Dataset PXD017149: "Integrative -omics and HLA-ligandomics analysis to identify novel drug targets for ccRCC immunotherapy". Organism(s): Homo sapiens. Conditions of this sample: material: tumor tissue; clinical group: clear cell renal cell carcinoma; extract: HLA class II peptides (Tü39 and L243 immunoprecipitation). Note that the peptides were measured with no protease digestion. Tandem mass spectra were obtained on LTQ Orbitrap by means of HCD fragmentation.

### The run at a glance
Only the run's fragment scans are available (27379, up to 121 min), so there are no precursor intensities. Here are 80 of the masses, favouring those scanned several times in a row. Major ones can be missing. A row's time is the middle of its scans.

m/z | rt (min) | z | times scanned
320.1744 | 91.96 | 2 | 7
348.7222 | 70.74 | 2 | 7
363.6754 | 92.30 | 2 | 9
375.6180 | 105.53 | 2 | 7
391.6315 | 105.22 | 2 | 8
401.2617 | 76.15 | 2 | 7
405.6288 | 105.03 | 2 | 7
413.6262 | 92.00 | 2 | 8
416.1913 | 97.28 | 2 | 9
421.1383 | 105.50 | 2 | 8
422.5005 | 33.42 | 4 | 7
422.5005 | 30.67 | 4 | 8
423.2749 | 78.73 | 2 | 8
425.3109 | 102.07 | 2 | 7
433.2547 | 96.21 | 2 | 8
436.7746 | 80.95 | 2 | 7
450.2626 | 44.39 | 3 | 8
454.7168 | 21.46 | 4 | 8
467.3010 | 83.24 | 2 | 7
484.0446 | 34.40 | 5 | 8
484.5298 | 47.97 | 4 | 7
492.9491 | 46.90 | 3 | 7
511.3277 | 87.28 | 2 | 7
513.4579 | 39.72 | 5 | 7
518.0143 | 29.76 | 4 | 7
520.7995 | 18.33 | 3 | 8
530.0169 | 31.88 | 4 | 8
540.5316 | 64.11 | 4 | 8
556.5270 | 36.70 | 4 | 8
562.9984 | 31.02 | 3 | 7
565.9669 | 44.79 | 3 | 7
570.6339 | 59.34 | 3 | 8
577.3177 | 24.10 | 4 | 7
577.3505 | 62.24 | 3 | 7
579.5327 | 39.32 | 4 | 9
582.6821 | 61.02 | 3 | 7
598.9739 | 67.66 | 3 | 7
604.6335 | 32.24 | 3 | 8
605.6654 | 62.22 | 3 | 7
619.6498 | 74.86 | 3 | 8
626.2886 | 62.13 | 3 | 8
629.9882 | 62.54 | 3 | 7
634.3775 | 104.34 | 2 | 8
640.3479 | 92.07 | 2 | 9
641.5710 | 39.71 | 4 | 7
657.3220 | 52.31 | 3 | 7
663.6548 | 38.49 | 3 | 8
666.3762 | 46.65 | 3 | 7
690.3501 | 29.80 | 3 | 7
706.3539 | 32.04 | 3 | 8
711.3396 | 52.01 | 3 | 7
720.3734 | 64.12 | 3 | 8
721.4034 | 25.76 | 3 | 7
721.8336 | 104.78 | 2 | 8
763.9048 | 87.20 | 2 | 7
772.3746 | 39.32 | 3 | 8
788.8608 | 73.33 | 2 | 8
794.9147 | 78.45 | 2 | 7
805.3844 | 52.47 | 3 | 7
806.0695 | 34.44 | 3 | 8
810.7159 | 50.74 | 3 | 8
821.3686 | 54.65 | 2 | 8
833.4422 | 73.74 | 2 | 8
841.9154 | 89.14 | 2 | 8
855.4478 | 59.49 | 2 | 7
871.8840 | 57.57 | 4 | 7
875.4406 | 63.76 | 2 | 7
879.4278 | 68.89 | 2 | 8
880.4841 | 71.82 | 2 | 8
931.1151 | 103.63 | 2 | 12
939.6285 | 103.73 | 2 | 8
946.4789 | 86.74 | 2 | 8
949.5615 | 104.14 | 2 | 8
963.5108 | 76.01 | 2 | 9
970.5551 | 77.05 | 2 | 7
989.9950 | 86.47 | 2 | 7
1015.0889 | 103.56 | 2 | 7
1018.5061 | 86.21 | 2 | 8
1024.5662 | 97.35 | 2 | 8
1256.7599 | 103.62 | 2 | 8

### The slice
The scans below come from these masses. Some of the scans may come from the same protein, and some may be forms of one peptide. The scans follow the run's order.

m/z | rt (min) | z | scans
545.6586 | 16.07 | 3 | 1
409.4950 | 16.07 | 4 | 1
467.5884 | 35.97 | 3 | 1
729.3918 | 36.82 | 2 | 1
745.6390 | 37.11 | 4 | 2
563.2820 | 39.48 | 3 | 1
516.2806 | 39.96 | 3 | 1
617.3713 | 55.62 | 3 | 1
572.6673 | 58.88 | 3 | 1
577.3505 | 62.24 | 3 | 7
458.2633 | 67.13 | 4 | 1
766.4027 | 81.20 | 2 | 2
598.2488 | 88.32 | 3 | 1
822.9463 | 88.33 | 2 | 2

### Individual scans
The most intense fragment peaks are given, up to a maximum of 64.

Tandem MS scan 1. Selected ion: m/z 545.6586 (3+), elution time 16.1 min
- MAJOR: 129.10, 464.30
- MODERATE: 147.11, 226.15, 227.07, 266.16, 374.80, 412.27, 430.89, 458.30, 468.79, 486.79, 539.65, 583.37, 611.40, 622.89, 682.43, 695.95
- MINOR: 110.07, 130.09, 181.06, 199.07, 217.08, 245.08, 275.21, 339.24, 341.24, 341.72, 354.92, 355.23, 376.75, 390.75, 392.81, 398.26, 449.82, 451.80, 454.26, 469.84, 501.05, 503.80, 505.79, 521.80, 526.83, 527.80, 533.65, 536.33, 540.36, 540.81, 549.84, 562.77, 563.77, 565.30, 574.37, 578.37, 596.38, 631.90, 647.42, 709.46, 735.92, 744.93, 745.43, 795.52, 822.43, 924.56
Possible identities:
#1 EDPKIKEIAAKHKK, 99%
Fragment annotation:
imm(H) 110.07
y1-18 129.10
y1-17 130.09
y1 147.11
a2 217.08
b2-18 227.07
b2 245.08
y2 275.21
internal PKI 339.24
y6^2 341.72
y7^2 398.26
y3 412.27
internal DPKI 454.26
y12^3 464.30
y9^2 526.83
parent-18^3 539.65
y4 540.36
b5-18 565.30
y10-18^2 574.37
y10^2 583.37
internal PKIKE 596.38
y5 611.40
y11^2 647.42
y6 682.43
y12^2 695.95
internal PKIKEI 709.46
b13-18^2 735.92
b13^2 744.93
b13^2 13C 745.43
y7 795.52
b7-18 822.43
y8 924.56

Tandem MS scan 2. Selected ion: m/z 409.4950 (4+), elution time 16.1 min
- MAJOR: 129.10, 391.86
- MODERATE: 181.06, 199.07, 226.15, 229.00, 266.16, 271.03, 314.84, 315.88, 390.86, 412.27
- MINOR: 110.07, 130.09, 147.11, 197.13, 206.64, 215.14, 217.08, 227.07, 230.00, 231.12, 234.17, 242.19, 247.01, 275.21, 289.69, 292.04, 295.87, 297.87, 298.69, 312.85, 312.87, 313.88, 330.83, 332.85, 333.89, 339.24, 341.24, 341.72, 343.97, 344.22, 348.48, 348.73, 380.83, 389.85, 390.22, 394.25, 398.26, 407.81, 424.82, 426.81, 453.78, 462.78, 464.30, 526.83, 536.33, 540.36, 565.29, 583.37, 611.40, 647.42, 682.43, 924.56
Same neutral mass as scan 1, at another charge and at about the same time. The peaks in common include that scan's y6, y6^2, y7^2, y8, y9^2, y10^2, y11^2 and y12^3.
Possible identities:
#1 EDPKIKEIAAKHKK, 99%
Fragment annotation:
imm(H) 110.07
y1-18 129.10
y1-17 130.09
y1 147.11
y3^2 206.64
a2 217.08
b2-18 227.07
y2 275.21
internal PKI 339.24
y6^2 341.72
y12^4 348.48
y12^4 13C 348.73
y3-18 394.25
y7^2 398.26
y3 412.27
y8-18^2 453.78
y8^2 462.78
y12^3 464.30
y9^2 526.83
y4 540.36
b5-18 565.29
y10^2 583.37
y5 611.40
y11^2 647.42
y6 682.43
y8 924.56

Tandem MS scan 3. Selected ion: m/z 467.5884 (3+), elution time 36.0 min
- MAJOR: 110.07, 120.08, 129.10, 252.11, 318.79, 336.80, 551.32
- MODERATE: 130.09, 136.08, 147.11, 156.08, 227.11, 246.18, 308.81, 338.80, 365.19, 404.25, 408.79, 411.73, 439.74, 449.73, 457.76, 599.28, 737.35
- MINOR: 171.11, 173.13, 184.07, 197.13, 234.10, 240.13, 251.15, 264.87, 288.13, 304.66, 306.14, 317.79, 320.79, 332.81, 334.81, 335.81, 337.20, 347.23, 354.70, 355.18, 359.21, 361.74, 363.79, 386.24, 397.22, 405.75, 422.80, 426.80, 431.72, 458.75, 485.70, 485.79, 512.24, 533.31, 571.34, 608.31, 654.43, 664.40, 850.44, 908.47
Possible identities:
#1 GGHIKDELFGTVK, 99%
Fragment annotation:
imm(H) 110.07
imm(F) 120.08
y1-18 129.10
y1-17 130.09
y1 147.11
b3-18 234.10
y2 246.18
b3 252.11
internal FGT-18 288.13
b6^2 304.66
internal FGT 306.14
a4 337.20
y3 347.23
b4 365.19
y4-18 386.24
y4 404.25
y5-18 533.31
y5 551.32
b6 608.31
y6 664.40
b7 737.35
b8 850.44
y8 908.47

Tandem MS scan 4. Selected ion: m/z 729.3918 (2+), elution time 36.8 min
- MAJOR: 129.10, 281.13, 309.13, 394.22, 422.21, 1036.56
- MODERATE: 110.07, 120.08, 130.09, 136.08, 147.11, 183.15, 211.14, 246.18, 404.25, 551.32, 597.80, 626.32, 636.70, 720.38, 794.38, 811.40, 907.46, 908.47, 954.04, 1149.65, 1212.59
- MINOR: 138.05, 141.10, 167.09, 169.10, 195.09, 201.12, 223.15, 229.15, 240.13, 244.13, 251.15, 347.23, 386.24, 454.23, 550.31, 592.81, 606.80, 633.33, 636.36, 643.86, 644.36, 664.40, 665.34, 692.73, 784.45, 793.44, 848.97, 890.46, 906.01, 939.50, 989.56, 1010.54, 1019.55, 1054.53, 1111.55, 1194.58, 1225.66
Against scan 3, the neutral mass is about 57.03 Da heavier. The peaks in common include that scan's y1, y2, y3, y4, y5, y6 and y8. Moved by the same mass: that scan's b3 to 309.13 (b4 here), b4 to 422.21 (b5 here), b6 to 665.34 (b7 here), b7 to 794.38 (b8 here), b8 to 907.46 (b9 here).
Possible identities:
#1 GGGHIKDELFGTVK, 99%
Fragment annotation:
imm(H) 110.07
imm(F) 120.08
y1-18 129.10
y1-17 130.09
y1 147.11
internal GH-28 167.09
internal GH 195.09
internal TV 201.12
internal HI-28 223.15
y2-17 229.15
internal KD 244.13
y2 246.18
internal HI 251.15
a4 281.13
b4 309.13
y3 347.23
y4-18 386.24
a5 394.22
y4 404.25
b5 422.21
b9^2 454.23
b6 550.31
y5 551.32
b12-18^2 597.80
b12^2 606.80
y11^2 643.86
y11^2 13C 644.36
y6 664.40
b7 665.34
parent-18^2 720.38
y7 793.44
b8 794.38
y8-18 890.46
b9 907.46
y8 908.47
y9 1036.56
b10 1054.53
b11 1111.55
y10 1149.65
b12-18 1194.58
b12 1212.59

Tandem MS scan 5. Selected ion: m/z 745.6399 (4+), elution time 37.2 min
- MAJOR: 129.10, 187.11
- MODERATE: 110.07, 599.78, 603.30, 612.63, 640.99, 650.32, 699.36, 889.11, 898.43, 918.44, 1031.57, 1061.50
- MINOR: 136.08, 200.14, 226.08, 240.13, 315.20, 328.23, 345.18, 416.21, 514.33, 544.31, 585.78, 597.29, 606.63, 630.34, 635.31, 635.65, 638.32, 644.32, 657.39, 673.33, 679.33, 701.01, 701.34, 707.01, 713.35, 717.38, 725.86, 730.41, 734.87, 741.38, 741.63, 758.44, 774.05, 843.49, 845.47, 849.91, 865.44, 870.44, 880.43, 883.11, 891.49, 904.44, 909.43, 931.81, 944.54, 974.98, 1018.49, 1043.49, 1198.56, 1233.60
Possible identities: no reliable match

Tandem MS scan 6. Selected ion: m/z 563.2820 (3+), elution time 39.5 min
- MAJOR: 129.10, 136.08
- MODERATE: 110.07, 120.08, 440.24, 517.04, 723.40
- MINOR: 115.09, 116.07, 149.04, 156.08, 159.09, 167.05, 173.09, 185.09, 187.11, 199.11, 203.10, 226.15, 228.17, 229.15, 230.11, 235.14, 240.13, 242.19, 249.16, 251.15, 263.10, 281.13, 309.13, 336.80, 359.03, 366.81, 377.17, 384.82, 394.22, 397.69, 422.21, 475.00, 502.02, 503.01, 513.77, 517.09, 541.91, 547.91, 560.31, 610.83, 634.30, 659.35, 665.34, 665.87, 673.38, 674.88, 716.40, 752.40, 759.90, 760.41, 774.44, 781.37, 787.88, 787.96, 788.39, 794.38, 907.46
Compared with scan 4, the neutral mass is about 230.06 Da heavier. Shared peaks include scan 4's b4, b5, b7, b8 and b9. Shifted by that mass: that scan's y1 to 377.17 (y3 here), y4 to 634.30 (y6 here), y5 to 781.37 (y7 here).
Possible identities:
#1 GGGHIKDELFGTVKDD, 90%
Fragment annotation:
imm(H) 110.07
imm(F) 120.08
a4 281.13
b4 309.13
y3 377.17
a5 394.22
b8^2 397.69
b5 422.21
y6 634.30
b7 665.34
y7 781.37
b8 794.38
b9 907.46

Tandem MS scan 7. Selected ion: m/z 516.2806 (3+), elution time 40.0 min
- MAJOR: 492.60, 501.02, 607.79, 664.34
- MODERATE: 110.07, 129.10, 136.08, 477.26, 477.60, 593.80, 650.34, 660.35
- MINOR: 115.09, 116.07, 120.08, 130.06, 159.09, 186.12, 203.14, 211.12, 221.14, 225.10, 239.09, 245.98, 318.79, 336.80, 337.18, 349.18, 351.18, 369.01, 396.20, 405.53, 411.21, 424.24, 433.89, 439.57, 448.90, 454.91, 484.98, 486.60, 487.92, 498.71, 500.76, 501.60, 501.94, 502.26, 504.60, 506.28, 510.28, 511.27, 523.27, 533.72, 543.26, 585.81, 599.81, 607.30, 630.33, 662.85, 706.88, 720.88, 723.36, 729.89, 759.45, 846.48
Possible identities:
#1 ARGRMESTRWLLA, 99%
Fragment annotation:
imm(W) 159.09
y2 203.14
b2-17 211.12
b4^2 221.14
b6^2 351.18
b4-17 424.24
y12^3 492.60
parent-18^3 510.28
b9^2 523.27
b10-18^2 607.30
b10-17^2 607.79
y11^2 660.35
b11-17^2 664.34
b12-17^2 720.88
y12-17^2 729.89
y6 759.45
y7 846.48

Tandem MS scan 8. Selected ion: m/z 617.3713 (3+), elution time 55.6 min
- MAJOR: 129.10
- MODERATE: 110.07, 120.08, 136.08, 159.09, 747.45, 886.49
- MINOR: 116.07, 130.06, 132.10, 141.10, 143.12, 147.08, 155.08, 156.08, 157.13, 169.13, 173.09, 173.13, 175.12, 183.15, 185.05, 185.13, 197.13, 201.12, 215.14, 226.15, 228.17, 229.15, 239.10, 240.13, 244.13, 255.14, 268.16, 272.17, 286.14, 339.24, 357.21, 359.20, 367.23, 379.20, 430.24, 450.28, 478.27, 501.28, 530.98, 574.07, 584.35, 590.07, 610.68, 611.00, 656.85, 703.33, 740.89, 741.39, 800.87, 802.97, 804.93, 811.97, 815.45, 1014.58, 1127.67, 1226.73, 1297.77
Possible identities:
#1 VKEPVAVLKANRVWGAL, 99%
Fragment annotation:
y1 132.10
imm(W) 159.09
y2-18 185.13
b2 228.17
b5-18^2 268.16
b3 357.21
internal PVAV 367.23
y16^3 584.35
y14^2 747.45
y15-18^2 802.97
y15^2 811.97
y7 815.45
y8 886.49
y9 1014.58
y10 1127.67
y11 1226.73
y12 1297.77

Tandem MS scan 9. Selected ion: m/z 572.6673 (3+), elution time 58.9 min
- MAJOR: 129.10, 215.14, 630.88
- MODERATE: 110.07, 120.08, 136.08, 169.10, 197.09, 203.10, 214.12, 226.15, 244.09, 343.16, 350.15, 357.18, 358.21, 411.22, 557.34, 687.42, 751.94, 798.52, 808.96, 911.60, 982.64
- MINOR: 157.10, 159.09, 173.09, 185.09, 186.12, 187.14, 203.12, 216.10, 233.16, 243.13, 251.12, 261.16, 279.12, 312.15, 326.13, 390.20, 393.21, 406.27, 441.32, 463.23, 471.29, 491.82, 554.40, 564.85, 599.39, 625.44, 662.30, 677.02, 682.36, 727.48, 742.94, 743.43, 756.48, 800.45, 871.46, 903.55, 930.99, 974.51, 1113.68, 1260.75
Possible identities:
#1 VNEIFMAIAKKLPKN, 99%
Fragment annotation:
imm(F) 120.08
a2 186.12
b2-17 197.09
b2 214.12
internal EI-28 215.14
internal NE-28 216.10
internal PK 226.15
internal EI 243.13
internal NE 244.09
internal FM-28 251.12
y2 261.16
internal FM 279.12
b3-17 326.13
b3 343.16
internal FMA 350.15
internal NEI 357.18
y3 358.21
internal EIF 390.20
internal IAKK 441.32
internal IFMA 463.23
y4 471.29
y9^2 491.82
y10^2 557.34
y5 599.39
y11^2 630.88
y12^2 687.42
y6 727.48
y13-18^2 742.94
y13-18^2 13C 743.43
y13^2 751.94
y7 798.52
y14-17^2 800.45
y14^2 808.96
y8 911.60
y9 982.64
y10 1113.68
y11 1260.75

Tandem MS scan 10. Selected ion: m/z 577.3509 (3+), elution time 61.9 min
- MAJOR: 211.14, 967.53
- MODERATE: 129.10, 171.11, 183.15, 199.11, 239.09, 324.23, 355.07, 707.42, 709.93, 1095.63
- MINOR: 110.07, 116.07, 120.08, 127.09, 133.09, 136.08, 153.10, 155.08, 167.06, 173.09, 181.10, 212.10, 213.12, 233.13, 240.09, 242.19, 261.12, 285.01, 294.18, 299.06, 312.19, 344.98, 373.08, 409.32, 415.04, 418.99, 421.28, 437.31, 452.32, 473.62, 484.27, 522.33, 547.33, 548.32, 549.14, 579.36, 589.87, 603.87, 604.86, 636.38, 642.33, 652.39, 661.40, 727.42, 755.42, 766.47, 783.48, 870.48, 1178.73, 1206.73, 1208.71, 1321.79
Possible identities:
#1 TPLPLIKPYAGPRLPP, 99%
Fragment annotation:
y1 116.07
internal GP-28 127.09
imm(Y) 136.08
internal GP 155.08
a2 171.11
b2-18 181.10
internal PL-28 183.15
b2 199.11
internal PL 211.14
y2 213.12
internal PY-28 233.13
internal IK 242.19
internal PY 261.12
b3-18 294.18
b3 312.19
internal LPL 324.23
internal PLPL 421.28
internal LPLI 437.31
internal PLIK 452.32
y13^3 473.62
y9^2 484.27
b5 522.33
y10^2 548.32
y5 579.36
y11^2 604.86
y6 636.38
internal PYAGPR 642.33
y12^2 661.40
y7 707.42
y13^2 709.93
y14^2 766.47
y8 870.48
y9 967.53
y10 1095.63
y11 1208.71
y12 1321.79

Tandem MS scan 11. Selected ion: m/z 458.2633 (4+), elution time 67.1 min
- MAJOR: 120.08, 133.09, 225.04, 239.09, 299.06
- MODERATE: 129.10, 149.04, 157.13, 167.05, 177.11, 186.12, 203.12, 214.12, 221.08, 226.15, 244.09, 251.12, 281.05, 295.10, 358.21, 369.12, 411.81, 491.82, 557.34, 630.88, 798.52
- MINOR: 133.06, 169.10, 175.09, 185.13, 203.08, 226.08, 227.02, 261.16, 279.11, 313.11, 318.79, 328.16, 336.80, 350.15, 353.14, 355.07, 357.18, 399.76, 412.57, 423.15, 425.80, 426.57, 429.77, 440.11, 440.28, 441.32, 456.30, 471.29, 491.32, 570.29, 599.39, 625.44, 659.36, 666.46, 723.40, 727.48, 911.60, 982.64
Compared with scan 9, the neutral mass is about 114.04 Da heavier. Recurring here: that scan's y5, y6, y7, y8, y9, y9^2, y10^2 and y11^2. Shifted by that mass: scan 9's b2 to 328.16 (b3 here).
Possible identities:
#1 NVNEIFMAIAKKLPKN, 99%
Fragment annotation:
imm(F) 120.08
y1 133.06
a2 186.12
b2 214.12
y2 261.16
b3 328.16
internal FMA 350.15
internal NEI 357.18
y3 358.21
y7^2 399.76
internal IAKK 441.32
y8^2 456.30
y4 471.29
y9^2 491.82
y10^2 557.34
b5 570.29
y5 599.39
y11^2 630.88
y6 727.48
y7 798.52
y8 911.60
y9 982.64

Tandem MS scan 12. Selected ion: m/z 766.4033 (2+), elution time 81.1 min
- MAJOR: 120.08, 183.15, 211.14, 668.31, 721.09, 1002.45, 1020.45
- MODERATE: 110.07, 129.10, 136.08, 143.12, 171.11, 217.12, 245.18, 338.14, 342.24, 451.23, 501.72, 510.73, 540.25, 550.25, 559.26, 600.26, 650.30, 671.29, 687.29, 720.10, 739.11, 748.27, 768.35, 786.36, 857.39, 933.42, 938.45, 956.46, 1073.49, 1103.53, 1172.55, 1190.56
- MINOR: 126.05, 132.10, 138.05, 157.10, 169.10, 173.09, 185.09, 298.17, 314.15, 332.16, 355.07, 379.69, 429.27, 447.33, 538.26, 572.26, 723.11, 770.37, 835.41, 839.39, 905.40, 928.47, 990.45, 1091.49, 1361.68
Possible identities:
#1 VAPSFMHSVFSPIL, 99%
Fragment annotation:
imm(H) 110.07
imm(F) 120.08
y1 132.10
a2 143.12
b2 171.11
y2 245.18
internal SPI 298.17
internal PSF-18 314.15
internal PSF 332.16
y3 342.24
y4 429.27
internal PSFMH 600.26
internal PSFMHS 687.29
b7 770.37
b8-18 839.39
b8 857.39
a9 928.47
b9-18 938.45
b9 956.46
b10 1103.53
b11-18 1172.55
b11 1190.56
y12 1361.68

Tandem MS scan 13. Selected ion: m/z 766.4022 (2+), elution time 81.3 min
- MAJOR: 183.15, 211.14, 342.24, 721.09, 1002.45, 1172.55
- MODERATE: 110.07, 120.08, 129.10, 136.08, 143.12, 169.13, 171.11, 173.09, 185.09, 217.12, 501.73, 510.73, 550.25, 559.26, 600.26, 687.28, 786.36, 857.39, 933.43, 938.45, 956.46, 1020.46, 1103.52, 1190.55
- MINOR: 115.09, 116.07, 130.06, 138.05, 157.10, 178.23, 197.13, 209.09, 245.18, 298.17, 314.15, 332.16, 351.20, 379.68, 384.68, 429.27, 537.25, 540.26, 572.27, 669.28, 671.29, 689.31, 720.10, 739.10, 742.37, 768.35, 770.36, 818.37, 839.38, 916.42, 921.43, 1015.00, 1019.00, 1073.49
The same precursor as scan 12 and at about the same time. The peaks in common include scan 12's b7, b8, b9, b10, b11, y2, y3 and y4.
Possible identities:
#1 VAPSFMHSVFSPIL, 99%
Fragment annotation:
imm(H) 110.07
imm(F) 120.08
a2 143.12
b2 171.11
y2 245.18
internal SPI 298.17
internal PSF-18 314.15
internal PSF 332.16
y3 342.24
y4 429.27
internal PSFMH 600.26
internal PSFMHS 687.28
a7 742.37
b7 770.36
b8-18 839.38
b8 857.39
b9-18 938.45
b9 956.46
b10 1103.52
b11-18 1172.55
b11 1190.55

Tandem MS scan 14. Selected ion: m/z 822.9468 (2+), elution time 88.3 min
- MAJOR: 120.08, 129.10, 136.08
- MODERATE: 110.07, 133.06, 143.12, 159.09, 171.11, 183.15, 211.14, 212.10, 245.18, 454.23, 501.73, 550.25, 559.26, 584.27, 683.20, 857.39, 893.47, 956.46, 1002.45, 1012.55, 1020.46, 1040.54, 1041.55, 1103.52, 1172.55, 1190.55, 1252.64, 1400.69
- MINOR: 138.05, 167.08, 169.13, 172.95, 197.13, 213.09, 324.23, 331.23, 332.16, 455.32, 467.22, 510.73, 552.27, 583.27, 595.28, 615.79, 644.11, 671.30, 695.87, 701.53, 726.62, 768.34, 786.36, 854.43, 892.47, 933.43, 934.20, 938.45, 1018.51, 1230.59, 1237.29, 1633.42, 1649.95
Against scan 12, the neutral mass is about 113.09 Da heavier. Shared peaks include that scan's b2, b8, b9, b10, b11 and y2. Shifted by that mass: that scan's y3 to 455.32 (y4 here).
Possible identities:
#1 VAPSFMHSVFSPILL, 90%
Fragment annotation:
imm(H) 110.07
imm(F) 120.08
a2 143.12
b2 171.11
y2 245.18
internal PIL 324.23
internal PSF 332.16
y4 455.32
b10^2 552.27
b8 857.39
b9-18 938.45
b9 956.46
b10 1103.52
b11-18 1172.55
b11 1190.55
b13 1400.69

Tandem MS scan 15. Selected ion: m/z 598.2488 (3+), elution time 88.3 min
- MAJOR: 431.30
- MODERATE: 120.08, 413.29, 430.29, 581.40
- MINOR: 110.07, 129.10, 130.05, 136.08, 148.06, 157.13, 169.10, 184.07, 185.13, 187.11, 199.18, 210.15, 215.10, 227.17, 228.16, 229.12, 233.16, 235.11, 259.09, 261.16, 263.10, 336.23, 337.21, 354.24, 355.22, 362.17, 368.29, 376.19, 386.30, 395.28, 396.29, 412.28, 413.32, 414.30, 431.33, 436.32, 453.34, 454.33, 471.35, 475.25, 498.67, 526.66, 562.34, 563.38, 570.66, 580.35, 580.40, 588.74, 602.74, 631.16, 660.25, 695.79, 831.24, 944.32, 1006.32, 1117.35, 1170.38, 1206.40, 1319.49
Possible identities: no peptide assigned

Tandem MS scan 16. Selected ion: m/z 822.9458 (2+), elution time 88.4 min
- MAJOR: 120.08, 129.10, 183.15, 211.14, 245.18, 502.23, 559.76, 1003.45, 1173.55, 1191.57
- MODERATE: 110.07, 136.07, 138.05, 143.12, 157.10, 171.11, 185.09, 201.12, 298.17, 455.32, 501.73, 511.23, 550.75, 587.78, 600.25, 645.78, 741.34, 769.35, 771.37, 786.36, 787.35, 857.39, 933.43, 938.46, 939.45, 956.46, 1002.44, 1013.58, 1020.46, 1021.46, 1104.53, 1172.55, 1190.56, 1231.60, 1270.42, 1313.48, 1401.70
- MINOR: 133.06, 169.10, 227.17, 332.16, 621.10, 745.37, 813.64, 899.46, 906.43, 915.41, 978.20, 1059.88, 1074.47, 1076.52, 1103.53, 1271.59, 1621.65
The same precursor as scan 14 and at about the same time. The peaks in common include scan 14's b2, b8, b9, b10, b11, y2 and y4.
Possible identities:
#1 VAPSFMHSVFSPILL, 90%
Fragment annotation:
imm(H) 110.07
imm(F) 120.08
a2 143.12
b2 171.11
y2-18 227.17
y2 245.18
internal SPI 298.17
internal PSF 332.16
y4 455.32
internal PSFMH 600.25
b8 857.39
b9-18 938.46
b9 956.46
b10 1103.53
b11-18 1172.55
b11 1190.56

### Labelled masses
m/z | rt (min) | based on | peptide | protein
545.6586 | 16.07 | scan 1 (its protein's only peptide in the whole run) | EDPKIKEIAAKHKK | AKR1B10 (or a close relative) (rests on one peptide)
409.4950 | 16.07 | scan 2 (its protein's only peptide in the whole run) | EDPKIKEIAAKHKK | AKR1B10 (or a close relative) (rests on one peptide)
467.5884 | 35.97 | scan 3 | GGHIKDELFGTVK | TWF2
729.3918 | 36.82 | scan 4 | GGGHIKDELFGTVK | TWF2
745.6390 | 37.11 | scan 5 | unknown | -
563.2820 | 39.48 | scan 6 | GGGHIKDELFGTVKDD | TWF2
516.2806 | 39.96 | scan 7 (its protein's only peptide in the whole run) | ARGRMESTRWLLA | GSTA1 (rests on one peptide)
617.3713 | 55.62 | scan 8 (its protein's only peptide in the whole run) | VKEPVAVLKANRVWGAL | HEXB (rests on one peptide)
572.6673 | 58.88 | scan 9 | VNEIFMAIAKKLPKN | RAB5C (or a close relative)
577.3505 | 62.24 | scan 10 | TPLPLIKPYAGPRLPP | TAF9B
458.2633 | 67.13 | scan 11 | NVNEIFMAIAKKLPKN | RAB5C (or a close relative)
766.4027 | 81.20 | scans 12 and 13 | VAPSFMHSVFSPIL | SLC43A2
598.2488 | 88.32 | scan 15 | unknown | -
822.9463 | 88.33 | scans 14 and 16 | VAPSFMHSVFSPILL | SLC43A2

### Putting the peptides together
- Scans 3, 4 and 6: 3 peptides of Twinfilin-2 (TWF2, Q6IBS0). These scans cover residues 113-128 of its 349 residues.
- Scans 9 and 11: 2 peptides of Ras-related protein Rab-5C (RAB5C, P51148). These scans cover residues 170-185 of its 216 residues. Each could also come from a close relative.
- Scans 12, 13, 14 and 16: 2 peptides of Large neutral amino acids transporter small subunit 4 (SLC43A2, Q8N370). These scans cover residues 311-325 of its 569 residues.